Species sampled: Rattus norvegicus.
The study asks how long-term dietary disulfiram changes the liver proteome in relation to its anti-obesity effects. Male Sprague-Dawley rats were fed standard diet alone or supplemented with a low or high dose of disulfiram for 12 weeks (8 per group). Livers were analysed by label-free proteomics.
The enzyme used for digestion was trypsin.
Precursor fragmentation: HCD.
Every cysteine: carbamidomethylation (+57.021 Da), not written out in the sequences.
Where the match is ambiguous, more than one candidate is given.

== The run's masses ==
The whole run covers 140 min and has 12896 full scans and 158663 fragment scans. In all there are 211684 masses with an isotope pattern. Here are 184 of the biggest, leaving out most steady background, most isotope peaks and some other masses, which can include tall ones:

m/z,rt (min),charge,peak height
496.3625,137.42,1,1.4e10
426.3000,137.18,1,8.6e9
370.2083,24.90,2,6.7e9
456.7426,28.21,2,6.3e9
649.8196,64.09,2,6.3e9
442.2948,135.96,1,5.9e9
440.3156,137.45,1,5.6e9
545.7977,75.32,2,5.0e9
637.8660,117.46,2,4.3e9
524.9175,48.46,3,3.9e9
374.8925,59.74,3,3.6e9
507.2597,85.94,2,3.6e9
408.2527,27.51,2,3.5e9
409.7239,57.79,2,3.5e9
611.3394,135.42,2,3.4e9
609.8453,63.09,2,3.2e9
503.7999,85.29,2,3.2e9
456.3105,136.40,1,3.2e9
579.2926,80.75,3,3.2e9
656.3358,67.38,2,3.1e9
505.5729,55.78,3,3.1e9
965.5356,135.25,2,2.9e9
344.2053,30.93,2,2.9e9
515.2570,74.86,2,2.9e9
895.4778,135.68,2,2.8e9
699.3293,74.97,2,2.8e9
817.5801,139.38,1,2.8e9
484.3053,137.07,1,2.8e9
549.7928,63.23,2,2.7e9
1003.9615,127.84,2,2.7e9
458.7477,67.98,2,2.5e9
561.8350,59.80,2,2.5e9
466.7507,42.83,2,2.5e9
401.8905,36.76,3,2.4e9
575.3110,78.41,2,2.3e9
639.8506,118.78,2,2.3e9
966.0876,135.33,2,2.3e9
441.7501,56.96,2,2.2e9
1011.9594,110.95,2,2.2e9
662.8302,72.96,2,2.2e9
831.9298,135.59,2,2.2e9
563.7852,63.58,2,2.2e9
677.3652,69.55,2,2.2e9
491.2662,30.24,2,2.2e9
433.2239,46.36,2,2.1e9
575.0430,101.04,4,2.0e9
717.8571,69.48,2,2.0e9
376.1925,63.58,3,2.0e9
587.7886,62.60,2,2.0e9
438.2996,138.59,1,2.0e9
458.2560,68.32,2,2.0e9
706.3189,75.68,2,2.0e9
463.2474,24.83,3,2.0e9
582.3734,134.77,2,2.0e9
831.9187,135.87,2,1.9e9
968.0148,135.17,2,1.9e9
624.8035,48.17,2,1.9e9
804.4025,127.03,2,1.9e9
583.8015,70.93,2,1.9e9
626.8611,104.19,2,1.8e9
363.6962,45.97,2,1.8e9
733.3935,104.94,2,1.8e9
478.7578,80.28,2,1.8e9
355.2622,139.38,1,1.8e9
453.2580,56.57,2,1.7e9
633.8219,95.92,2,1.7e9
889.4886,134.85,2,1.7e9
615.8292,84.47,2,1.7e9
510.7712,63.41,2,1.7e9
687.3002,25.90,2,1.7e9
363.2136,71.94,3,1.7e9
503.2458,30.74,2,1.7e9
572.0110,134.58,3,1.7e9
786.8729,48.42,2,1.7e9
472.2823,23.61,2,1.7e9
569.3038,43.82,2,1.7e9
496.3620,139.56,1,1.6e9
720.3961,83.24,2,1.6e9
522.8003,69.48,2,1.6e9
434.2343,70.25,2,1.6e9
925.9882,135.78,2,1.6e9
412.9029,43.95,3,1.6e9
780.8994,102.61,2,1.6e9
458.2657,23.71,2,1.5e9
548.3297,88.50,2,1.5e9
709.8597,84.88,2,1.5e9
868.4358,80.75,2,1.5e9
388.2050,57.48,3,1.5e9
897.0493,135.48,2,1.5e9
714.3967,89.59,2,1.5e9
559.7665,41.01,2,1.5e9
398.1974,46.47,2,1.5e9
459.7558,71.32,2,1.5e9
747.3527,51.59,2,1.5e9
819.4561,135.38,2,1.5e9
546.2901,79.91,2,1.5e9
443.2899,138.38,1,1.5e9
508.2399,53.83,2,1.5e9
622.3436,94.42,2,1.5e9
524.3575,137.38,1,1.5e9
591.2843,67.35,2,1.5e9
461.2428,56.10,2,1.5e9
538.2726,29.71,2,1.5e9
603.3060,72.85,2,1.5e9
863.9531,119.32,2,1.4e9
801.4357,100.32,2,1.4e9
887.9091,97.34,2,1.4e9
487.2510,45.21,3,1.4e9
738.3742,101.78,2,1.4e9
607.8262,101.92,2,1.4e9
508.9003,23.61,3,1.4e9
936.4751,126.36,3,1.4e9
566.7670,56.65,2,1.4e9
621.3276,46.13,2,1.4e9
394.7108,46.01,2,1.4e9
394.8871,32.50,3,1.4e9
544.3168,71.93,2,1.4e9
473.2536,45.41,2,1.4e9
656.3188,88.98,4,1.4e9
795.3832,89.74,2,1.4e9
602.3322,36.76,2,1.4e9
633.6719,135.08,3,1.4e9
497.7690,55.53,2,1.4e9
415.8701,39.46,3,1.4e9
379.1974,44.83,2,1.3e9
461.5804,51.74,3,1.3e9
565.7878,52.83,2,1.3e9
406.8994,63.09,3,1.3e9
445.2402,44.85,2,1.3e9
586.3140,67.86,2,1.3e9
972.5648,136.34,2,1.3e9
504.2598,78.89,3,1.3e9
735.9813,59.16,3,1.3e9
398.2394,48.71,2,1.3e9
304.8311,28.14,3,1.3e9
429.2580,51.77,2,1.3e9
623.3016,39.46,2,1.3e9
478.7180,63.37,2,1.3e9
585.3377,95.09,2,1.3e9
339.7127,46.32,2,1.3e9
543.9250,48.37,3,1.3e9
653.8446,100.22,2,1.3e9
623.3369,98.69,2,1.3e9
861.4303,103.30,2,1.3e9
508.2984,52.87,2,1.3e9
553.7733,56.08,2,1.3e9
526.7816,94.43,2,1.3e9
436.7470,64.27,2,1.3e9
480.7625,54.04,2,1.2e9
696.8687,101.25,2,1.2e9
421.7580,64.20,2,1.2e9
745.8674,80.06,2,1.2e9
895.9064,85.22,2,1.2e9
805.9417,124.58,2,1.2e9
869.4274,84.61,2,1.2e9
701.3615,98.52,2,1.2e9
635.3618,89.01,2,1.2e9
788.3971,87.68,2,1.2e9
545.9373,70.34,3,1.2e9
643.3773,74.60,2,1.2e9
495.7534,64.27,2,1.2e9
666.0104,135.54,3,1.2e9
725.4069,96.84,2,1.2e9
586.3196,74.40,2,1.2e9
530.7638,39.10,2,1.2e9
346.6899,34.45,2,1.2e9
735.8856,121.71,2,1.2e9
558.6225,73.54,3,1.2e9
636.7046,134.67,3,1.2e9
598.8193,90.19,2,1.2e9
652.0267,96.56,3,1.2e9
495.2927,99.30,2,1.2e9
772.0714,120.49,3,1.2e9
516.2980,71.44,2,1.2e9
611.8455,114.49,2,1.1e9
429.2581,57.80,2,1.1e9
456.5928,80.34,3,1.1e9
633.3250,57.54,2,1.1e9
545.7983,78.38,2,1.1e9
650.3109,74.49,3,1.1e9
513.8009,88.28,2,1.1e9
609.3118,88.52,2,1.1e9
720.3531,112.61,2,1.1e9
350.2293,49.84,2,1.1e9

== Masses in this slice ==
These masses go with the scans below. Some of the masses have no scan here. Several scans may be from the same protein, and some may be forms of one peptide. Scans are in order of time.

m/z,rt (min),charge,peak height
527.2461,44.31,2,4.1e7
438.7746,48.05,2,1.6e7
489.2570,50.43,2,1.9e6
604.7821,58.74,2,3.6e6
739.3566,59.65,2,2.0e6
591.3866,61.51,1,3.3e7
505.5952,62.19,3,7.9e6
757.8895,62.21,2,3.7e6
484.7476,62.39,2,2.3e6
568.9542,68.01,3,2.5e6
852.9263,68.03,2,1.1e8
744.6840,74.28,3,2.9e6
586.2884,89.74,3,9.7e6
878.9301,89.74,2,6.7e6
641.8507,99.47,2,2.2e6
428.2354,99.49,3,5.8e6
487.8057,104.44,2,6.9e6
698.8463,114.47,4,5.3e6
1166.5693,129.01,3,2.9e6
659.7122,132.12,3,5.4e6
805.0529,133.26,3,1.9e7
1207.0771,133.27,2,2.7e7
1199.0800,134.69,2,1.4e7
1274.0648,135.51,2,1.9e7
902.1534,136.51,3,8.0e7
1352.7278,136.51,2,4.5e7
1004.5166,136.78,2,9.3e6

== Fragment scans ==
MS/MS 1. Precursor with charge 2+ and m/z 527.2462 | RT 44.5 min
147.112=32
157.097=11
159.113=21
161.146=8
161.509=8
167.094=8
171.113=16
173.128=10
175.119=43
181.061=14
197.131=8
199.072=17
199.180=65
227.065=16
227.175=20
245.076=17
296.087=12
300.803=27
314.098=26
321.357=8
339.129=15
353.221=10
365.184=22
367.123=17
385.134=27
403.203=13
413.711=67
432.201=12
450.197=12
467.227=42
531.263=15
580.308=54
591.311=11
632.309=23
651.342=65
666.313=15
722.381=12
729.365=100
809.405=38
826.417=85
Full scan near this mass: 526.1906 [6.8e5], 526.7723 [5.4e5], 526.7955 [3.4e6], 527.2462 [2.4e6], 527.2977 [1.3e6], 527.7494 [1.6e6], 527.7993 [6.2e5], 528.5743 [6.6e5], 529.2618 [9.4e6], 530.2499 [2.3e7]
Top hit: EDSAALYER (secure, 99%)
From: Dimethylglycine dehydrogenase, mitochondrial (Dmgdh, Q63342)
Peak annotations: 175.119 = y1 +R, 467.227 = y3 +YE, 580.308 = y4 +L, 651.342 = y5 +A, 722.381 = y6 +A, 809.405 = y7 +S, 245.076 = b2 +ED, 450.197 = y3-NH3, 227.065 = b2-H2O, 314.098 = b3-H2O, 385.134 = b4-H2O

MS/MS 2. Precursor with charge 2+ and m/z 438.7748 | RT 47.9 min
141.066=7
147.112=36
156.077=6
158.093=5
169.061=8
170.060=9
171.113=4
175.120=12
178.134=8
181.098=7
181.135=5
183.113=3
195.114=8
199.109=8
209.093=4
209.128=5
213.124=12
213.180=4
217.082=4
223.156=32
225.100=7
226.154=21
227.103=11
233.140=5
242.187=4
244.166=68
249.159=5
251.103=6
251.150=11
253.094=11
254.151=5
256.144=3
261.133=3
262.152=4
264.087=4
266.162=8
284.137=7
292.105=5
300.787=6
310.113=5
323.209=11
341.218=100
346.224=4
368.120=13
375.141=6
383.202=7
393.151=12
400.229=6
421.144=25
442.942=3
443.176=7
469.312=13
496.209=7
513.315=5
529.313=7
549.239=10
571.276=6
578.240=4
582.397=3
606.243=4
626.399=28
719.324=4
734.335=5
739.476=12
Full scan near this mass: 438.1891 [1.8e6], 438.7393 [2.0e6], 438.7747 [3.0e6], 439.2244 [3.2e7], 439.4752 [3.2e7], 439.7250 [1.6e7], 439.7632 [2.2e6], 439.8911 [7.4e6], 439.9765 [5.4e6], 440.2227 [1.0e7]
Top hit: HIIIPQR (secure, 99%)
From: Lon protease homolog 2, peroxisomal (Lonp2, Q3MIB4)
Peak annotations: 175.120 = y1 +R, 400.229 = y3 +PQ, 513.315 = y4 +I, 626.399 = y5 +I, 739.476 = y6 +I, 251.150 = b2 +HI, 158.093 = y1-NH3, 383.202 = y3-NH3, 233.140 = b2-H2O, 346.224 = b3-H2O, 223.156 = a2

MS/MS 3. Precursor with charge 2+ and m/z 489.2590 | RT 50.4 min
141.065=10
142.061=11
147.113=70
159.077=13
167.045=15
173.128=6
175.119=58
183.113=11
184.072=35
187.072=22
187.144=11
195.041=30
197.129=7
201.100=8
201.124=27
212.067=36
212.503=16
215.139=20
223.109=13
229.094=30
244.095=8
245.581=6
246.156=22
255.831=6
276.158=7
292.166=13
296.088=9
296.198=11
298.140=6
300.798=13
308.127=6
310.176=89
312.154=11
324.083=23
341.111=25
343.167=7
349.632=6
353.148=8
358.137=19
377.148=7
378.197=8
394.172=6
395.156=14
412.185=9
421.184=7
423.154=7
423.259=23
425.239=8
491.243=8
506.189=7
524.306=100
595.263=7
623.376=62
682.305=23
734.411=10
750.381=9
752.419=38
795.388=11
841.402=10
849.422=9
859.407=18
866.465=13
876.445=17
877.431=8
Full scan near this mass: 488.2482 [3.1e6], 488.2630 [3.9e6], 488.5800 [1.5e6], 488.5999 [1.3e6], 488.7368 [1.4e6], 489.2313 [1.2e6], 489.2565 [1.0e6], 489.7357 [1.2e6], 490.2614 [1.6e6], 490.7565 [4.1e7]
Top hit: not identified

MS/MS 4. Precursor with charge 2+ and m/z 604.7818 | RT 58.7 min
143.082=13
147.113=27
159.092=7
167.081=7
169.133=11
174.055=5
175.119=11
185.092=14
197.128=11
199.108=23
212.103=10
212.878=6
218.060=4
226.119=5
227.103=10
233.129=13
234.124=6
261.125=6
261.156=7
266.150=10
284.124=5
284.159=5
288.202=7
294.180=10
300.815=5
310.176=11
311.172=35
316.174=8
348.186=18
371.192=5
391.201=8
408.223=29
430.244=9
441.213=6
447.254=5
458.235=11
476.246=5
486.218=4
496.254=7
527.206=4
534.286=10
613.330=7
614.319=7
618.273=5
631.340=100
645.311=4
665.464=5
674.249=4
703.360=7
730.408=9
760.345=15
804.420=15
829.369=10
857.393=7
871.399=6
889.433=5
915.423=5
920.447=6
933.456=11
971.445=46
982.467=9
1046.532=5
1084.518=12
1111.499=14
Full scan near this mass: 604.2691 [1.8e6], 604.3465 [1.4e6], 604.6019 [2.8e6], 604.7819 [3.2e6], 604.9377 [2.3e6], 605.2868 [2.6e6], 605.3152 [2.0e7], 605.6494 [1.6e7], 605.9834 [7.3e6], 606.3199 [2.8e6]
Top hit: PEGNESVWYK (secure, 99%)
From: Dimethylglycine dehydrogenase, mitochondrial (Dmgdh, Q63342)
Peak annotations: 147.113 = y1 +K, 310.176 = y2 +Y, 496.254 = y3 +W, 982.467 = y8, 1111.499 = y9 +E, 227.103 = b2 +PE, 284.124 = b3 +G, 527.206 = b5 +NE, 199.108 = a2, 159.092 = immonium W

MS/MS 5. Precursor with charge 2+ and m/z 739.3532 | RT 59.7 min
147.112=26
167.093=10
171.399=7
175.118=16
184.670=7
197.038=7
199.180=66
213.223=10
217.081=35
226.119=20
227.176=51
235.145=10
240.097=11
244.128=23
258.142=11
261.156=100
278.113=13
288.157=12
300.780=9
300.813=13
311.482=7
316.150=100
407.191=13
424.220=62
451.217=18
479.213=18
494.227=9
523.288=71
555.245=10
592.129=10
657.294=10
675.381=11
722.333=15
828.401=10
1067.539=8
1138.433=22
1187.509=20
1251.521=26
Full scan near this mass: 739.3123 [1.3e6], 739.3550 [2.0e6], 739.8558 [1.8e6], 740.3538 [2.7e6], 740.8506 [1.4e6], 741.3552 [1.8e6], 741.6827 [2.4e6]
Top hit: ILLDNDHYAM(+15.99)EK (probable, 90%)
From: Lon protease homolog 2, peroxisomal (Lonp2, Q3MIB4)
Peak annotations: 147.112 = y1 +K, 494.227 = y4 +AM(+15.99)E, 657.294 = y5 +Y, 1138.433 = y9, 1251.521 = y10 +L, 227.176 = b2 +IL, 258.142 = y2-H2O, 199.180 = a2

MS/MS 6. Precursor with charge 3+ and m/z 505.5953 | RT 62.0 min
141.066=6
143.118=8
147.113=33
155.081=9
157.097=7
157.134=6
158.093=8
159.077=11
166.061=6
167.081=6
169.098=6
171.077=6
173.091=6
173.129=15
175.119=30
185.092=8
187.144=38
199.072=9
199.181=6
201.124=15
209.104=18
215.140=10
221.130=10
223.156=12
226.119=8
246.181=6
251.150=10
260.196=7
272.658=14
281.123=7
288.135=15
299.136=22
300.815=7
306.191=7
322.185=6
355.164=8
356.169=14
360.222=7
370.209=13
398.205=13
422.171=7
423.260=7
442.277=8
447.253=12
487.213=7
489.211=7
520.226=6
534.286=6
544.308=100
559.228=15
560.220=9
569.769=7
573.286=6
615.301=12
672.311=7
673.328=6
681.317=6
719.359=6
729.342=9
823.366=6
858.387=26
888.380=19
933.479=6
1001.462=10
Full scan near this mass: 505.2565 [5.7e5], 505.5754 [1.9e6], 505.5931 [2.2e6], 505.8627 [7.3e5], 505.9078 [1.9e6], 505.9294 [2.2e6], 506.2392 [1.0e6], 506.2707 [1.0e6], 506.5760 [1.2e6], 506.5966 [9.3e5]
Top hit: NEKDLEEIPSNVK (secure, 99%)
From: Lon protease homolog 2, peroxisomal (Lonp2, Q3MIB4)
Peak annotations: 147.113 = y1 +K, 246.181 = y2 +V, 360.222 = y3 +N, 447.253 = y4 +S, 544.308 = y5 +P, 272.658 = y5++, 487.213 = b4, 729.342 = b6 +LE, 858.387 = b7 +E, 355.164 = b3-NH3, 356.169 = b6-H2O++, 569.769 = b10-NH3++, 281.123 = internal-PSN-H2O, 299.136 = internal-PSN, 398.205 = internal-PSNV

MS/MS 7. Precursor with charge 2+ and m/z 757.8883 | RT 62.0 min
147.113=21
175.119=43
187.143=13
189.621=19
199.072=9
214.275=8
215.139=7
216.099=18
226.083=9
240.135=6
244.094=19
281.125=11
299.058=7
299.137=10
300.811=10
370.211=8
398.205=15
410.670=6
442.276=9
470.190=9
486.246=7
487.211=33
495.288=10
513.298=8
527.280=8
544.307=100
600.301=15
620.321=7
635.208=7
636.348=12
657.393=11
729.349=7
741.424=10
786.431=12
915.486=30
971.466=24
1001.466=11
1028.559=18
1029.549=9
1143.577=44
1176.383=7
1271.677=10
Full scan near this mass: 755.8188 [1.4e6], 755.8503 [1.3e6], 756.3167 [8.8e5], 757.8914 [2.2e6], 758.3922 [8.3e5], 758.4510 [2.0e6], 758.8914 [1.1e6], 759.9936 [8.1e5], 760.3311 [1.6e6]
Same neutral mass as scan 6, in a different charge state and at about the same time. Recurring here: that scan's b4, b6, y1 and y5.
Top hit: NEKDLEEIPSNVK (secure, 99%)
From: Lon protease homolog 2, peroxisomal (Lonp2, Q3MIB4)
Peak annotations: 147.113 = y1 +K, 544.307 = y5, 657.393 = y6 +I, 786.431 = y7 +E, 915.486 = y8 +E, 1028.559 = y9 +L, 1143.577 = y10 +D, 1271.677 = y11 +K, 636.348 = y11++, 244.094 = b2 +NE, 487.211 = b4 +KD, 600.301 = b5 +L, 729.349 = b6 +E, 971.466 = b8 +EI, 486.246 = b8++, 527.280 = y5-NH3, 226.083 = b2-H2O, 470.190 = b4-NH3, 216.099 = a2, 281.125 = internal-PSN-H2O, 299.137 = internal-PSN, 398.205 = internal-PSNV

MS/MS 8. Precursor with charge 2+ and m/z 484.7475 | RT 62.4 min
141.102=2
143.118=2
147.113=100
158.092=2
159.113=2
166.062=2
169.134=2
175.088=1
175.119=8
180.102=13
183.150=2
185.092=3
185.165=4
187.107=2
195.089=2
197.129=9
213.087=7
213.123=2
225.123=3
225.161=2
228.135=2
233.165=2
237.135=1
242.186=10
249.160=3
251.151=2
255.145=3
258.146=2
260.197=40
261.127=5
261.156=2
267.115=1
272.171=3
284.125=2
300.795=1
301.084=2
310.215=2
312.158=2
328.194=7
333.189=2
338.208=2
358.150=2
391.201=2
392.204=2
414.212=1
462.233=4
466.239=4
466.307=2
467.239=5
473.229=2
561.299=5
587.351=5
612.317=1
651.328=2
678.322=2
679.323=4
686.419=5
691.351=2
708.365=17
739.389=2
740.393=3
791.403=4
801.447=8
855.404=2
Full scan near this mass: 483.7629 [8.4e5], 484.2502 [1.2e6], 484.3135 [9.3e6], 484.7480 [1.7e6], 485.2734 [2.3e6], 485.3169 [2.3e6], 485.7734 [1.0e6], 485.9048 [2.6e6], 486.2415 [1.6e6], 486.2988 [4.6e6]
Top hit: IM(+15.99)FVEASR (probable, 90%)
From: Lon protease homolog 2, peroxisomal (Lonp2, Q3MIB4)
Peak annotations: 175.119 = y1 +R, 333.189 = y3 +AS, 462.233 = y4 +E, 561.299 = y5 +V, 708.365 = y6 +F, 855.404 = y7 +M(+15.99), 261.127 = b2 +IM(+15.99), 158.092 = y1-NH3, 791.403 = y7-CH4SO, 197.129 = b2-CH4SO

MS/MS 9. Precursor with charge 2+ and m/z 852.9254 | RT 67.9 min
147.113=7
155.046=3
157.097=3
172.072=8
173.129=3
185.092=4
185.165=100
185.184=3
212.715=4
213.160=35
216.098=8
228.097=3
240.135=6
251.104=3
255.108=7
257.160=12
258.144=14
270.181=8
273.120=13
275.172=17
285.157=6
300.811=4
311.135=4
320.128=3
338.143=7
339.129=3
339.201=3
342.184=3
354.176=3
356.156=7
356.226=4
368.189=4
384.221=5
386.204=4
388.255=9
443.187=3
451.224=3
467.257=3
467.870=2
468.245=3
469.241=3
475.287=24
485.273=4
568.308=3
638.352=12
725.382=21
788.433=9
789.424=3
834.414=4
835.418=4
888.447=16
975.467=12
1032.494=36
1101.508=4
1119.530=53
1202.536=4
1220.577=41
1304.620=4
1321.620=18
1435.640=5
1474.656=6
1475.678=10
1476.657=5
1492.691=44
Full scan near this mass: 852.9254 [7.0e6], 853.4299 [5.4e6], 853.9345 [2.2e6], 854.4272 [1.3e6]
Top hit: VIGNTTSGSYSYSIQK (secure, 99%)
From: Dimethylglycine dehydrogenase, mitochondrial (Dmgdh, Q63342)
Peak annotations: 147.113 = y1 +K, 275.172 = y2 +Q, 388.255 = y3 +I, 475.287 = y4 +S, 638.352 = y5 +Y, 725.382 = y6 +S, 888.447 = y7 +Y, 1032.494 = y9 +GS, 1119.530 = y10 +S, 1220.577 = y11 +T, 1321.620 = y12 +T, 1492.691 = y14 +GN, 213.160 = b2 +VI, 270.181 = b3 +G, 384.221 = b4 +N, 485.273 = b5 +T, 257.160 = y2-H2O, 258.144 = y2-NH3, 467.257 = b5-H2O, 468.245 = b5-NH3, 568.308 = b6-H2O, 185.165 = a2, 356.226 = a4, 172.072 = internal-GN, 216.098 = internal-NT, 251.104 = internal-SY, 255.108 = internal-GNT-H2O, 273.120 = internal-GNT, 285.157 = internal-IGN, 386.204 = internal-IGNT

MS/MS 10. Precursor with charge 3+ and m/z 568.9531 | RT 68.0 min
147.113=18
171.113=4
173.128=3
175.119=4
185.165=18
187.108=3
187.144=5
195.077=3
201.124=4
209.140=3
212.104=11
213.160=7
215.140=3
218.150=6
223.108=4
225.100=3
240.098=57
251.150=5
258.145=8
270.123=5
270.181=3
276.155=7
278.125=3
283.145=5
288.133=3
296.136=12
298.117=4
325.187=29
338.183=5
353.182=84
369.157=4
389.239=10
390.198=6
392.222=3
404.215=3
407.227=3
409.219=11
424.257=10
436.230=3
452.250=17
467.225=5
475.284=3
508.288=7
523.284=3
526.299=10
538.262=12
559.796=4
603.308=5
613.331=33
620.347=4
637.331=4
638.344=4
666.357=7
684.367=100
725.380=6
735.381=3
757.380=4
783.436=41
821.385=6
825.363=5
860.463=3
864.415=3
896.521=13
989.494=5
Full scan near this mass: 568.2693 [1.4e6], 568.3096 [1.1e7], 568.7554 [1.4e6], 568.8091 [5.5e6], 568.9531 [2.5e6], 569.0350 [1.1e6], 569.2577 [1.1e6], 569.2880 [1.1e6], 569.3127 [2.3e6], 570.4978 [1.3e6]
Same neutral mass as scan 9, in a different charge state and at about the same time. The peaks in common include that scan's b2, b3, y1, y4, y5 and y6.
Top hit: VIGNTTSGSYSYSIQK (probable, 90%)
From: Dimethylglycine dehydrogenase, mitochondrial (Dmgdh, Q63342)
Peak annotations: 147.113 = y1 +K, 475.284 = y4 +SIQ, 638.344 = y5 +Y, 725.380 = y6 +S, 213.160 = b2 +VI, 270.181 = b3 +G, 258.145 = y2-NH3, 620.347 = y5-H2O, 185.165 = a2

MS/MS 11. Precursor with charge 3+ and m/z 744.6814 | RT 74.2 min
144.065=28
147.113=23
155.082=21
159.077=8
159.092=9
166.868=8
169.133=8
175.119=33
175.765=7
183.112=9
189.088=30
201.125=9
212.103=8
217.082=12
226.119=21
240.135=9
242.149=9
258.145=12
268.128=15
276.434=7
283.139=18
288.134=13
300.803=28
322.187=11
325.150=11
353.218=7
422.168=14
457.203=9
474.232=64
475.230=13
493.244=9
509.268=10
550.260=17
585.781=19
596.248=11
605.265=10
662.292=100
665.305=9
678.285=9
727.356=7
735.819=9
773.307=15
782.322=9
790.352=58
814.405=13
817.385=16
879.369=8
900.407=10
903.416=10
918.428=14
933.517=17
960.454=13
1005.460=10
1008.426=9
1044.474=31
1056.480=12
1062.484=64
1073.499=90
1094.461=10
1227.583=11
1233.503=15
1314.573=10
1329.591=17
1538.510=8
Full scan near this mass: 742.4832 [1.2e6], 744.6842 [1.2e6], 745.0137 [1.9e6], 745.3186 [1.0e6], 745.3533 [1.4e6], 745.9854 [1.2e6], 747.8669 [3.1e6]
Top hit: GPAGPP(+15.99)GPP(+15.99)GTSGPP(+15.99)GLQGMP(+15.99)GER (favoured, 65%)
From: Collagen alpha-1(III) chain (Col3a1, P13941), if the peptide is right
Peak annotations: 175.119 = y1 +R, 474.232 = y4 +P(+15.99)GE, 605.265 = y5 +M, 662.292 = y6 +G, 790.352 = y7 +Q, 960.454 = y9 +GL, 1073.499 = y10 +P(+15.99), 585.781 = y11++ +P, 1227.583 = y12 +G, 155.082 = b2 +GP, 226.119 = b3 +A, 283.139 = b4 +G, 493.244 = b6 +PP(+15.99), 550.260 = b7 +G, 817.385 = b10 +PP(+15.99)G, 918.428 = b11 +T, 1005.460 = b12 +S, 1062.484 = b13 +G, 1329.591 = b16 +PP(+15.99)G, 457.203 = y4-NH3, 1056.480 = y10-NH3, 475.230 = b6-H2O, 900.407 = b11-H2O, 1044.474 = b13-H2O, 159.077 = internal-GT, 189.088 = internal-TS, 242.149 = internal-LQ, 268.128 = internal-GPP(+15.99), 325.150 = internal-GPP(+15.99)G, 509.268 = internal-PP(+15.99)GLQ

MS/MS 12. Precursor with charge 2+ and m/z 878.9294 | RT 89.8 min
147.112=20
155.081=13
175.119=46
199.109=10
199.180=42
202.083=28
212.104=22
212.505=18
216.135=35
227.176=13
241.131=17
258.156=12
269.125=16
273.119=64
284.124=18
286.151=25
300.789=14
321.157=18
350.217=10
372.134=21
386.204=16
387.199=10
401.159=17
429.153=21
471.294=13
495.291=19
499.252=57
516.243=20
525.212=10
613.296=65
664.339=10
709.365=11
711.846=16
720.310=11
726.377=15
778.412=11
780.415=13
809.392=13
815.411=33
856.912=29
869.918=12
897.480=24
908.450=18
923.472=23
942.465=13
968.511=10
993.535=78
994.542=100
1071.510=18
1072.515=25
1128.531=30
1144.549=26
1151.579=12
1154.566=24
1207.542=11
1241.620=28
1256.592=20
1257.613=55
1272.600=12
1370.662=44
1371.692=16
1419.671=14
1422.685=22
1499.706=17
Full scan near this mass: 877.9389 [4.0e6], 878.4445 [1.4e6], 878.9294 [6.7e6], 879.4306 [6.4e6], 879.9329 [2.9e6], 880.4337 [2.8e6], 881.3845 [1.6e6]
Top hit: TREELGELSEQFYR (secure, 99%)
From: Lon protease homolog 2, peroxisomal (Lonp2, Q3MIB4)
Peak annotations: 175.119 = y1 +R, 942.465 = y7, 1071.510 = y8 +E, 1128.531 = y9 +G, 1241.620 = y10 +L, 1370.662 = y11 +E, 1499.706 = y12 +E, 258.156 = b2 +TR, 387.199 = b3 +E, 516.243 = b4 +E, 1144.549 = b10, 1272.600 = b11 +Q, 1419.671 = b12 +F, 321.157 = y2-NH3, 241.131 = b2-NH3, 499.252 = b9-H2O++, 869.918 = parent-H2O++

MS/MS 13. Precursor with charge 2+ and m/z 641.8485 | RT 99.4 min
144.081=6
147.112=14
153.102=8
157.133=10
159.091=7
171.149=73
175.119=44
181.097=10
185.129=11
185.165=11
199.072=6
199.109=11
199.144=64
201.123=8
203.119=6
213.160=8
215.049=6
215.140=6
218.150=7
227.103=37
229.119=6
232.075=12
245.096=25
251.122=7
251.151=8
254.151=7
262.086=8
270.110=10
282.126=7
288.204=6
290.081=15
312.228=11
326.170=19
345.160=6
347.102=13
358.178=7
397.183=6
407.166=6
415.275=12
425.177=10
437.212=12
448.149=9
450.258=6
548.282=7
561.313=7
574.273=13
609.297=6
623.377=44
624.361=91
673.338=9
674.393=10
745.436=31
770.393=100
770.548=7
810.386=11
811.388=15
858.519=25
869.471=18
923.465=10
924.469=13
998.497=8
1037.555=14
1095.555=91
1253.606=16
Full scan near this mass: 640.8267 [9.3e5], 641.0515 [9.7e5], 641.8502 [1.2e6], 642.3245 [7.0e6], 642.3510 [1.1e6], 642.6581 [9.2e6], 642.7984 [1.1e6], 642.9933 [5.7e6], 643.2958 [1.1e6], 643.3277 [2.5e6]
Top hit: ESAHLAISWLR (probable, 90%)
From: Lon protease homolog 2, peroxisomal (Lonp2, Q3MIB4)
Peak annotations: 175.119 = y1 +R, 288.204 = y2 +L, 561.313 = y4 +SW, 674.393 = y5 +I, 745.436 = y6 +A, 858.519 = y7 +L, 425.177 = b4, 609.297 = b6 +LA, 199.072 = b2-H2O, 270.110 = b3-H2O, 407.166 = b4-H2O, 397.183 = a4, 159.091 = immonium W
Another precursor seems to contribute: VVIACEGTPEVPVHFDR, charge 3, m/z 642.32; its peaks: 199.144 = b2, 312.228 = b3, 437.212 = y3, 574.273 = y4, 673.338 = y5, 770.393 = y6, 998.497 = y8, 1095.555 = y9

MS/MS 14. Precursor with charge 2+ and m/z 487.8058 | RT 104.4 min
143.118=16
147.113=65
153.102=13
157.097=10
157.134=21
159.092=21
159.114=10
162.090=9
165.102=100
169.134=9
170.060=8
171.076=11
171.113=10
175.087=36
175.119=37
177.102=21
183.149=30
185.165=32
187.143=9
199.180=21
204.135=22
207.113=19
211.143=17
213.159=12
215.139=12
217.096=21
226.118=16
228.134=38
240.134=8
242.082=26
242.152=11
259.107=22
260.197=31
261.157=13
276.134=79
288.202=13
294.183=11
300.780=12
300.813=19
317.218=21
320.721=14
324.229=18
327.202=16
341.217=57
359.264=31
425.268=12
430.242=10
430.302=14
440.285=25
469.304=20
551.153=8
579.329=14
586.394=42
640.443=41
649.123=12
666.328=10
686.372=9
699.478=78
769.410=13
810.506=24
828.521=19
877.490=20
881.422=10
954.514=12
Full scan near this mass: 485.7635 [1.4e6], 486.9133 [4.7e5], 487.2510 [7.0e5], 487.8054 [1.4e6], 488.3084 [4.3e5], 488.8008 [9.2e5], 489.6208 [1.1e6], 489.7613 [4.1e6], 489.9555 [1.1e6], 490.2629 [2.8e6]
Top hit: FQIVQVLK (favoured, 70%)
From: Lon protease homolog 2, peroxisomal (Lonp2, Q3MIB4), if the peptide is right
Peak annotations: 147.113 = y1 +K, 260.197 = y2 +L, 359.264 = y3 +V, 586.394 = y5 +VQ, 699.478 = y6 +I, 276.134 = b2 +FQ, 810.506 = y7-NH3, 259.107 = b2-NH3, 327.202 = internal-VQV, 341.217 = internal-QIV, 440.285 = internal-IVQV

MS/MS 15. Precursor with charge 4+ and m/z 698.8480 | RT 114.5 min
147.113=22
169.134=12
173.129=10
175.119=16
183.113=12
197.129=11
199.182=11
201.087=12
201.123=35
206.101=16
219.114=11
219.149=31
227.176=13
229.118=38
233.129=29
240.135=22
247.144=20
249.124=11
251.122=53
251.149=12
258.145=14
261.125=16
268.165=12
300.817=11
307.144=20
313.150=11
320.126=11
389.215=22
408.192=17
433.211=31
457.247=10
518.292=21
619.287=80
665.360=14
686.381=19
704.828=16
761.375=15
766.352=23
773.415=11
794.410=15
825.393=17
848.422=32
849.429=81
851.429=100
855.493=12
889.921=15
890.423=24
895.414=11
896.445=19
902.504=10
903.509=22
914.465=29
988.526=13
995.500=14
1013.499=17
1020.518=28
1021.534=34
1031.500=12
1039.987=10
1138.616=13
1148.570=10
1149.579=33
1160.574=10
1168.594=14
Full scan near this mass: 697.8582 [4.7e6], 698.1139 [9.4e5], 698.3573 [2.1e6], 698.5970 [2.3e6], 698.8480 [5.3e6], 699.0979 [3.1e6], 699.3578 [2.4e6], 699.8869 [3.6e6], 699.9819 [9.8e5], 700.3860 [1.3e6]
Top hit: EKPYPVAEVEQLDRLEEFPNTCK at M+1 (secure, 99%)
From: Lon protease homolog 2, peroxisomal (Lonp2, Q3MIB4)
Peak annotations: 147.113 = y1 +K, 307.144 = y2 +C, 408.192 = y3 +T, 619.287 = y5 +PN, 766.352 = y6 +F, 704.828 = y11++, 761.375 = y12++ +L, 825.393 = y13++ +Q, 889.921 = y14++ +E, 258.145 = b2 +EK, 914.465 = b8, 1013.499 = b17++, 240.135 = b2-H2O, 251.122 = b4-NH3++, 896.445 = b8-H2O, 268.165 = internal-PVA, 313.150 = internal-PNT, 389.215 = internal-KPY, 457.247 = internal-PYPV, 890.423 = y14++ M+1

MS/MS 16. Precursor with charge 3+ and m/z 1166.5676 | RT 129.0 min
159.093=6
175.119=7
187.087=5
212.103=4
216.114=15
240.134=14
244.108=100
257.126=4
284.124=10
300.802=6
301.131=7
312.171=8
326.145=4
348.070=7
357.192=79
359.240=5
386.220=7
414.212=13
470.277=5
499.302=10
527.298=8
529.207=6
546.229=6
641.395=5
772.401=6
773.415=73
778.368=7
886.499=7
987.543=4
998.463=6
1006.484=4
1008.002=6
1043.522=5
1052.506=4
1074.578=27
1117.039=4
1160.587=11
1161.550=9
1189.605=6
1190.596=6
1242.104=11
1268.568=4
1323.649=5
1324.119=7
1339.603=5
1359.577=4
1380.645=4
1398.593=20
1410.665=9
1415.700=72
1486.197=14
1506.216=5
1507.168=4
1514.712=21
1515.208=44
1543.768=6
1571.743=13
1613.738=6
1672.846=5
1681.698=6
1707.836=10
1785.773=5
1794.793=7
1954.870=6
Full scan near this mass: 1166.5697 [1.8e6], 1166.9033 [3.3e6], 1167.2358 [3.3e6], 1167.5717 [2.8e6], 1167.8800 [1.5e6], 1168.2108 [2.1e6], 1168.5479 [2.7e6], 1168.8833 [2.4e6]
Top hit: GWLLGPNNYYSFASQQQKPEDSTIPSTELAR (secure, 99%)
From: 26S proteasome non-ATPase regulatory subunit 8 (Psmd8, F1LMQ3)
Peak annotations: 175.119 = y1 +R, 359.240 = y3 +LA, 773.415 = y7, 886.499 = y8 +I, 987.543 = y9 +T, 1074.578 = y10 +S, 1189.605 = y11 +D, 1415.700 = y13 +PE, 772.401 = y14++ +K, 1008.002 = y18++, 1043.522 = y19++ +A, 1160.587 = y21++ +SF, 1242.104 = y22++ +Y, 1323.649 = y23++ +Y, 1380.645 = y24++ +N, 1486.197 = y26++ +PN, 1514.712 = y27++ +G, 244.108 = b2 +GW, 357.192 = b3 +L, 470.277 = b4 +L, 527.298 = b5 +G, 1506.216 = y27-NH3++, 998.463 = b9-NH3, 1161.550 = b10-NH3, 216.114 = a2, 499.302 = a5, 212.103 = internal-PN, 257.126 = internal-QQ, 326.145 = internal-PNN, 159.093 = immonium W, 1515.208 = y27++ M+1

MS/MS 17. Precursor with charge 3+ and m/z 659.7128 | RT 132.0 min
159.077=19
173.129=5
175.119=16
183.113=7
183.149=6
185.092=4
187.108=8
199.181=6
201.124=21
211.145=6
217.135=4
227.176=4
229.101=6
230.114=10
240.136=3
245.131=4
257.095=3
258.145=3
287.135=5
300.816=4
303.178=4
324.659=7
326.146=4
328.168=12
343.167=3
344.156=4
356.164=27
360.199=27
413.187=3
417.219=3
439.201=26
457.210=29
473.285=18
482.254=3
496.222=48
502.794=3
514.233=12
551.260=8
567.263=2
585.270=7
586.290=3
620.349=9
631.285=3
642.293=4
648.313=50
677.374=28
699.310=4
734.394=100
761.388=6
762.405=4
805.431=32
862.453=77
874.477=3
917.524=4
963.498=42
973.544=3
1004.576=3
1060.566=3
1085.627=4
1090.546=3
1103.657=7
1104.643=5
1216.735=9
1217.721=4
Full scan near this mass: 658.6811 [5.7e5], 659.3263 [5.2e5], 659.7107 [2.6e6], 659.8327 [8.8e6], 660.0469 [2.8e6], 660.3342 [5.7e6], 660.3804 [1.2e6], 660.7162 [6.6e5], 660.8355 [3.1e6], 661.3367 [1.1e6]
Top hit: LPLLLTHESVLLPGSTMR (probable, 90%)
From: Lon protease homolog 2, peroxisomal (Lonp2, Q3MIB4)
Peak annotations: 175.119 = y1 +R, 551.260 = y5, 648.313 = y6 +P, 324.659 = y6++, 761.388 = y7 +L, 874.477 = y8 +L, 973.544 = y9 +V, 1060.566 = y10 +S, 211.145 = b2 +LP, 1004.576 = b9, 502.794 = b9++, 1103.657 = b10 +V, 1216.735 = b11 +L, 631.285 = y6-NH3, 762.405 = y14-NH3++, 1085.627 = b10-H2O, 183.149 = a2

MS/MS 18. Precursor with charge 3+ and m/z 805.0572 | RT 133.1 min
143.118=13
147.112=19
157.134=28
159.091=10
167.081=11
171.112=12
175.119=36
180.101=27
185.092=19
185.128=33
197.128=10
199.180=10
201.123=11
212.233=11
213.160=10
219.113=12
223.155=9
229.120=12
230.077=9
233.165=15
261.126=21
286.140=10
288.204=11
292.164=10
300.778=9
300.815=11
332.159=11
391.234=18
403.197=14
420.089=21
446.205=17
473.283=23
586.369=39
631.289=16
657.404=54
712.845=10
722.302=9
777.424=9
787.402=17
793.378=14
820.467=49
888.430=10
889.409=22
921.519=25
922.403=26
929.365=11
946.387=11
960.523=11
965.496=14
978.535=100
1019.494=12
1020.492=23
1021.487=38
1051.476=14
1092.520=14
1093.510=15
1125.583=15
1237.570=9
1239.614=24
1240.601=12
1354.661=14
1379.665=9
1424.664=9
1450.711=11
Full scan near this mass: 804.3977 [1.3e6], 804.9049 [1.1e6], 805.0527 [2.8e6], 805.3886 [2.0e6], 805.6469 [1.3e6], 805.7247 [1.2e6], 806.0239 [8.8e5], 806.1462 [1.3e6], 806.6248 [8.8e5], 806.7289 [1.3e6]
Top hit: IM(+15.99)NAGQEEGIDNFGTYALNALR (secure, 99%)
From: Dimethylglycine dehydrogenase, mitochondrial (Dmgdh, Q63342)
Peak annotations: 175.119 = y1 +R, 288.204 = y2 +L, 473.283 = y4 +NA, 586.369 = y5 +L, 657.404 = y6 +A, 820.467 = y7 +Y, 921.519 = y8 +T, 978.535 = y9 +G, 1354.661 = y12 +DNF, 261.126 = b2 +IM(+15.99), 446.205 = b4 +NA, 631.289 = b6 +GQ, 946.387 = b9 +EEG, 960.523 = y9-H2O, 1450.711 = y13-NH3, 197.128 = b2-CH4SO, 929.365 = b9-NH3, 286.140 = internal-GID

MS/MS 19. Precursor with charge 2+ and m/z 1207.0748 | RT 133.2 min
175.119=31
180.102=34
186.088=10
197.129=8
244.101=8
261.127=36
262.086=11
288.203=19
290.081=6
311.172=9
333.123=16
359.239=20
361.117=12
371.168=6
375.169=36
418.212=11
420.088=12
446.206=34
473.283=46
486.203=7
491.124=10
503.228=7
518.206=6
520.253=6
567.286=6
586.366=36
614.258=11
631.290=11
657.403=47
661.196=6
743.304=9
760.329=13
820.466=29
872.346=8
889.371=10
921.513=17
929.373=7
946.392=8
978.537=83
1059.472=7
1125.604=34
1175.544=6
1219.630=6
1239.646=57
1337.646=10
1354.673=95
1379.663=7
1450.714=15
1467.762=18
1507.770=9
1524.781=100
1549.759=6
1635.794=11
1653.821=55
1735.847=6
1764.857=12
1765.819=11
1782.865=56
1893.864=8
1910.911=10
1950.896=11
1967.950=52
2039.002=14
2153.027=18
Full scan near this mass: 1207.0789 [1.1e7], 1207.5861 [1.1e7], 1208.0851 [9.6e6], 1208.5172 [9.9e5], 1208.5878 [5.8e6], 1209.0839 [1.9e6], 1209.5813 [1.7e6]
The same neutral mass as scan 18, in a different charge state and at about the same time. Recurring here: scan 18's y2, y4, y5, y6, y7, y8, y9 and y12.
Top hit: IM(+15.99)NAGQEEGIDNFGTYALNALR (secure, 99%)
From: Dimethylglycine dehydrogenase, mitochondrial (Dmgdh, Q63342)
Peak annotations: 175.119 = y1 +R, 288.203 = y2 +L, 359.239 = y3 +A, 473.283 = y4 +N, 586.366 = y5 +L, 657.403 = y6 +A, 820.466 = y7 +Y, 921.513 = y8 +T, 978.537 = y9 +G, 1125.604 = y10 +F, 1239.646 = y11 +N, 1354.673 = y12 +D, 1467.762 = y13 +I, 1524.781 = y14 +G, 1653.821 = y15 +E, 1782.865 = y16 +E, 1910.911 = y17 +Q, 1967.950 = y18 +G, 2153.027 = y20 +NA, 261.127 = b2 +IM(+15.99), 375.169 = b3 +N, 446.206 = b4 +A, 503.228 = b5 +G, 631.290 = b6 +Q, 760.329 = b7 +E, 889.371 = b8 +E, 946.392 = b9 +G, 1059.472 = b10 +I, 1337.646 = y12-NH3, 1764.857 = y16-H2O, 197.129 = b2-CH4SO, 311.172 = b3-CH4SO, 486.203 = b5-NH3, 567.286 = b6-CH4SO, 614.258 = b6-NH3, 743.304 = b7-NH3, 872.346 = b8-NH3, 929.373 = b9-NH3, 418.212 = a4, 186.088 = internal-NA, 262.086 = internal-M(+15.99)N, 333.123 = internal-M(+15.99)NA, 371.168 = internal-NAGQ

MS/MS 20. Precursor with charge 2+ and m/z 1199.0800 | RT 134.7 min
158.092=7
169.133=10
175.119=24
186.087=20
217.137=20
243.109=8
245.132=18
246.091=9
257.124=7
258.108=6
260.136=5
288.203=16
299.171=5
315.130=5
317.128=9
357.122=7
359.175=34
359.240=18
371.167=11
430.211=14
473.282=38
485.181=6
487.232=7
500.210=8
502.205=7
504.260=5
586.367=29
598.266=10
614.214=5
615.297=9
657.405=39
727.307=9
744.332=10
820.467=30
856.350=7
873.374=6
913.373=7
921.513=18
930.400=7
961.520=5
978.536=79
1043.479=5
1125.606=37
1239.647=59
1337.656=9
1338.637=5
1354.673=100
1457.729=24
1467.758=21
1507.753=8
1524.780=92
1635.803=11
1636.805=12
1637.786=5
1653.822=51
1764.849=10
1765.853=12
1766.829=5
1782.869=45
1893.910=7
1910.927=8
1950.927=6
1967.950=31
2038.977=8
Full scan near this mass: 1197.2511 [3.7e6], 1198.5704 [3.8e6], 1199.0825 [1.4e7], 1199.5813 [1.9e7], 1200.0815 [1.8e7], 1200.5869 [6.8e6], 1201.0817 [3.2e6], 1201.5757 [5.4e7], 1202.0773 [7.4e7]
Compared with scan 19, this peptide measures about 15.99 Da lighter. Shared peaks include scan 19's y11, y12, y13, y14, y15, y16, y17 and y18. Moved by the same mass: that scan's b2 to 245.132, b3 to 359.175, b4 to 430.211, b5 to 487.232, b6 to 615.297.
Top hit: IMNAGQEEGIDNFGTYALNALR (secure, 99%)
From: Dimethylglycine dehydrogenase, mitochondrial (Dmgdh, Q63342)
Peak annotations: 175.119 = y1 +R, 288.203 = y2 +L, 359.240 = y3 +A, 473.282 = y4 +N, 586.367 = y5 +L, 657.405 = y6 +A, 820.467 = y7 +Y, 921.513 = y8 +T, 978.536 = y9 +G, 1125.606 = y10 +F, 1239.647 = y11 +N, 1354.673 = y12 +D, 1467.758 = y13 +I, 1524.780 = y14 +G, 1653.822 = y15 +E, 1782.869 = y16 +E, 1910.927 = y17 +Q, 1967.950 = y18 +G, 2038.977 = y19 +A, 245.132 = b2 +IM, 359.175 = b3 +N, 430.211 = b4 +A, 487.232 = b5 +G, 615.297 = b6 +Q, 744.332 = b7 +E, 873.374 = b8 +E, 930.400 = b9 +G, 1043.479 = b10 +I, 158.092 = y1-NH3, 1337.656 = y12-NH3, 1507.753 = y14-NH3, 1635.803 = y15-H2O, 1636.805 = y15-NH3, 1764.849 = y16-H2O, 1765.853 = y16-NH3, 1893.910 = y17-NH3, 1950.927 = y18-NH3, 598.266 = b6-NH3, 727.307 = b7-NH3, 856.350 = b8-NH3, 913.373 = b9-NH3, 217.137 = a2, 186.087 = internal-NA, 243.109 = internal-NAG, 246.091 = internal-MN, 257.124 = internal-AGQ, 258.108 = internal-QE, 299.171 = internal-ALN, 315.130 = internal-GQE, 317.128 = internal-MNA, 371.167 = internal-NAGQ

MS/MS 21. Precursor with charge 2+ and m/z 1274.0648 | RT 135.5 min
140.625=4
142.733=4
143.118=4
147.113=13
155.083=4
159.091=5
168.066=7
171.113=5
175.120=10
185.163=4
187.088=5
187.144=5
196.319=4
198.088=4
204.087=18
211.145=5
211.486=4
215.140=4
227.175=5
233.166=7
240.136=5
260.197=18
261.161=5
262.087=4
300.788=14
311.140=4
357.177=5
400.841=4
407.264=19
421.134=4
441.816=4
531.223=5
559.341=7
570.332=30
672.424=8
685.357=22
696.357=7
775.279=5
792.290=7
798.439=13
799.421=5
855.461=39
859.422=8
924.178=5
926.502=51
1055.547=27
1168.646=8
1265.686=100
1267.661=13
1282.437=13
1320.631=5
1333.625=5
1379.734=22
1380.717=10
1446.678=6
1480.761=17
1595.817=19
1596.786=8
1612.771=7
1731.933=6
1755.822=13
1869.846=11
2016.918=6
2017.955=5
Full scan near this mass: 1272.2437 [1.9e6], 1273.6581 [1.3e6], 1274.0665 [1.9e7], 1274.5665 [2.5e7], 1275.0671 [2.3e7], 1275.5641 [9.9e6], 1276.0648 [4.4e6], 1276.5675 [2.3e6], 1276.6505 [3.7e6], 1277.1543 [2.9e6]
Top hit: AWGSEM(+15.99)NCDTNPLEAGLDYFIK (secure, 99%)
From: Dimethylglycine dehydrogenase, mitochondrial (Dmgdh, Q63342)
Peak annotations: 147.113 = y1 +K, 260.197 = y2 +I, 407.264 = y3 +F, 570.332 = y4 +Y, 685.357 = y5 +D, 798.439 = y6 +L, 855.461 = y7 +G, 926.502 = y8 +A, 1055.547 = y9 +E, 1168.646 = y10 +L, 1265.686 = y11 +P, 1379.734 = y12 +N, 1480.761 = y13 +T, 1595.817 = y14 +D, 1755.822 = y15 +C, 1869.846 = y16 +N, 2016.918 = y17 +M(+15.99), 531.223 = b5, 792.290 = b7 +M(+15.99)N, 1282.437 = b11, 775.279 = b7-NH3, 143.118 = internal-GL-CO, 171.113 = internal-GL, 211.145 = internal-PL, 233.166 = internal-FI-CO, 261.161 = internal-FI, 262.087 = internal-M(+15.99)N, 311.140 = internal-YF, 357.177 = internal-AGLD, 159.091 = immonium W

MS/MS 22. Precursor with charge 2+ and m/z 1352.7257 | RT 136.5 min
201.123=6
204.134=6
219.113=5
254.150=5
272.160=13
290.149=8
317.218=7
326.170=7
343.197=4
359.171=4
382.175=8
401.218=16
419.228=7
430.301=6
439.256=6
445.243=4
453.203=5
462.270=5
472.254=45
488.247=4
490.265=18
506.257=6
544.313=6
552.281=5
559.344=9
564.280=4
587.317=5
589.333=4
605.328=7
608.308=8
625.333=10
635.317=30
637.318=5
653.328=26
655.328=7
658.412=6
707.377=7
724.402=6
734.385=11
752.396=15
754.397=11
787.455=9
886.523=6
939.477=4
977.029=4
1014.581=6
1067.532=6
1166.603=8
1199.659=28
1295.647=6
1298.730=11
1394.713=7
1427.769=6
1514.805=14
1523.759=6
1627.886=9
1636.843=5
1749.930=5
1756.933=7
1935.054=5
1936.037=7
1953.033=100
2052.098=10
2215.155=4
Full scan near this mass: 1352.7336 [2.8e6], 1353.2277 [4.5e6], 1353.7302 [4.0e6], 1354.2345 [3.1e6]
Top hit: SLAFAYVPVELSEVGQQVEVELLGK (secure, 99%)
From: Dimethylglycine dehydrogenase, mitochondrial (Dmgdh, Q63342)
Peak annotations: 204.134 = y2 +GK, 317.218 = y3 +L, 430.301 = y4 +L, 559.344 = y5 +E, 658.412 = y6 +V, 787.455 = y7 +E, 886.523 = y8 +V, 1014.581 = y9 +Q, 1199.659 = y11 +GQ, 1298.730 = y12 +V, 1427.769 = y13 +E, 1514.805 = y14 +S, 1627.886 = y15 +L, 1756.933 = y16 +E, 977.029 = y18++ +PV, 201.123 = b2 +SL, 272.160 = b3 +A, 419.228 = b4 +F, 490.265 = b5 +A, 653.328 = b6 +Y, 752.396 = b7 +V, 1935.054 = y18-H2O, 1936.037 = y18-NH3, 254.150 = b3-H2O, 401.218 = b4-H2O, 472.254 = b5-H2O, 635.317 = b6-H2O, 734.385 = b7-H2O, 462.270 = a5, 625.333 = a6, 724.402 = a7, 219.113 = internal-AF, 290.149 = internal-AFA, 326.170 = internal-PVE, 382.175 = internal-FAY, 439.256 = internal-PVEL, 655.328 = internal-PVELSE

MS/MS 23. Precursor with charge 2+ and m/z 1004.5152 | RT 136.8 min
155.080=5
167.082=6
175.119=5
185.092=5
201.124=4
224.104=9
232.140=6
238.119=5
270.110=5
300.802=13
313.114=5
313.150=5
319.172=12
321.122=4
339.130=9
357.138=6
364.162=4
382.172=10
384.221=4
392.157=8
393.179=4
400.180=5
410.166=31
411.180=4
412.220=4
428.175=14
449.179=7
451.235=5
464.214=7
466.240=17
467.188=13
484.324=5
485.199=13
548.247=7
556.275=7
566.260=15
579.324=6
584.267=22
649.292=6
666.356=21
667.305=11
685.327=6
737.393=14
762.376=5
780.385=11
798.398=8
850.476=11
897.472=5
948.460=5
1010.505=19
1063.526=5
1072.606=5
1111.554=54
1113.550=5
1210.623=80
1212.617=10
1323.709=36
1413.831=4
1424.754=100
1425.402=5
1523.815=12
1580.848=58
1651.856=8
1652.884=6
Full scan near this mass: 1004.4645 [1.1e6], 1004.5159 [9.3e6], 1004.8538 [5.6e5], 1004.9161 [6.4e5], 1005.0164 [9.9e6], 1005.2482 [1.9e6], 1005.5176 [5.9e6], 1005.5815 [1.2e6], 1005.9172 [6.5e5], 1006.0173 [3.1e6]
Top hit: DGPSAGVTIVTCLASLFSGR (secure, 99%)
From: Lon protease homolog 2, peroxisomal (Lonp2, Q3MIB4)
Peak annotations: 175.119 = y1 +R, 232.140 = y2 +G, 319.172 = y3 +S, 466.240 = y4 +F, 579.324 = y5 +L, 666.356 = y6 +S, 737.393 = y7 +A, 850.476 = y8 +L, 1010.505 = y9 +C, 1111.554 = y10 +T, 556.275 = y10++, 1210.623 = y11 +V, 1323.709 = y12 +I, 1424.754 = y13 +T, 1523.815 = y14 +V, 1580.848 = y15 +G, 270.110 = b3 +DGP, 357.138 = b4 +S, 428.175 = b5 +A, 485.199 = b6 +G, 584.267 = b7 +V, 798.398 = b9 +TI, 897.472 = b10 +V, 339.130 = b4-H2O, 410.166 = b5-H2O, 467.188 = b6-H2O, 566.260 = b7-H2O, 667.305 = b8-H2O, 780.385 = b9-H2O, 400.180 = a5, 155.080 = internal-GP, 167.082 = internal-PS-H2O, 185.092 = internal-PS, 201.124 = internal-VT, 313.150 = internal-GPSA, 412.220 = internal-PSAGV

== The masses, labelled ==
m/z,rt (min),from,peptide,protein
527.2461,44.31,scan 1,EDSAALYER,Dmgdh
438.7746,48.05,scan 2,HIIIPQR,Lonp2
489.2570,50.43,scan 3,no label,-
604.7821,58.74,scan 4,PEGNESVWYK,Dmgdh
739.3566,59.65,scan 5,ILLDNDHYAM(+15.99)EK,Lonp2
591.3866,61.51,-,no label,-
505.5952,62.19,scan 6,NEKDLEEIPSNVK,Lonp2
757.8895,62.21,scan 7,NEKDLEEIPSNVK,Lonp2
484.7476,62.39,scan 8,IM(+15.99)FVEASR,Lonp2
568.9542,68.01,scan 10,VIGNTTSGSYSYSIQK,Dmgdh
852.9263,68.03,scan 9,VIGNTTSGSYSYSIQK,Dmgdh
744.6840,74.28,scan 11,GPAGPP(+15.99)GPP(+15.99)GTSGPP(+15.99)GLQGMP(+15.99)GER (uncertain),"Col3a1, if the peptide is right"
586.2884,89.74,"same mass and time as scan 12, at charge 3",TREELGELSEQFYR,Lonp2
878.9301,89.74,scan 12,TREELGELSEQFYR,Lonp2
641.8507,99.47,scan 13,ESAHLAISWLR,Lonp2
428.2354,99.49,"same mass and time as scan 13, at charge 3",ESAHLAISWLR,Lonp2
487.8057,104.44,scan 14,FQIVQVLK (uncertain),"Lonp2, if the peptide is right"
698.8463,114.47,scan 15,EKPYPVAEVEQLDRLEEFPNTCK at M+1,Lonp2
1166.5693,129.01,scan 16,GWLLGPNNYYSFASQQQKPEDSTIPSTELAR,Psmd8
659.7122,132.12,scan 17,LPLLLTHESVLLPGSTMR,Lonp2
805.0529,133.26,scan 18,IM(+15.99)NAGQEEGIDNFGTYALNALR,Dmgdh
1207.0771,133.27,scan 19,IM(+15.99)NAGQEEGIDNFGTYALNALR,Dmgdh
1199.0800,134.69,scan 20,IMNAGQEEGIDNFGTYALNALR,Dmgdh
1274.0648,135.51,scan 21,AWGSEM(+15.99)NCDTNPLEAGLDYFIK,Dmgdh
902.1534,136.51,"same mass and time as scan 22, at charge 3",SLAFAYVPVELSEVGQQVEVELLGK,Dmgdh
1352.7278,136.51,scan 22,SLAFAYVPVELSEVGQQVEVELLGK,Dmgdh
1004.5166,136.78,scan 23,DGPSAGVTIVTCLASLFSGR,Lonp2

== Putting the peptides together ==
- Scans 1, 4, 9, 10, 18, 19, 20, 21 and 22: 6 peptides of Dimethylglycine dehydrogenase, mitochondrial (Dmgdh, Q63342). These scans cover residues 682-712, 719-740, 777-786 and 789-829 of its 857 residues.
- Scans 2, 5, 6, 7, 8, 12, 13, 15, 17 and 23: 9 peptides of Lon protease homolog 2, peroxisomal (Lonp2, Q3MIB4). These scans cover residues 13-30, 116-152, 337-348, 669-676, 695-705, 740-759 and 797-816 of its 852 residues. Scan 14 may belong here too.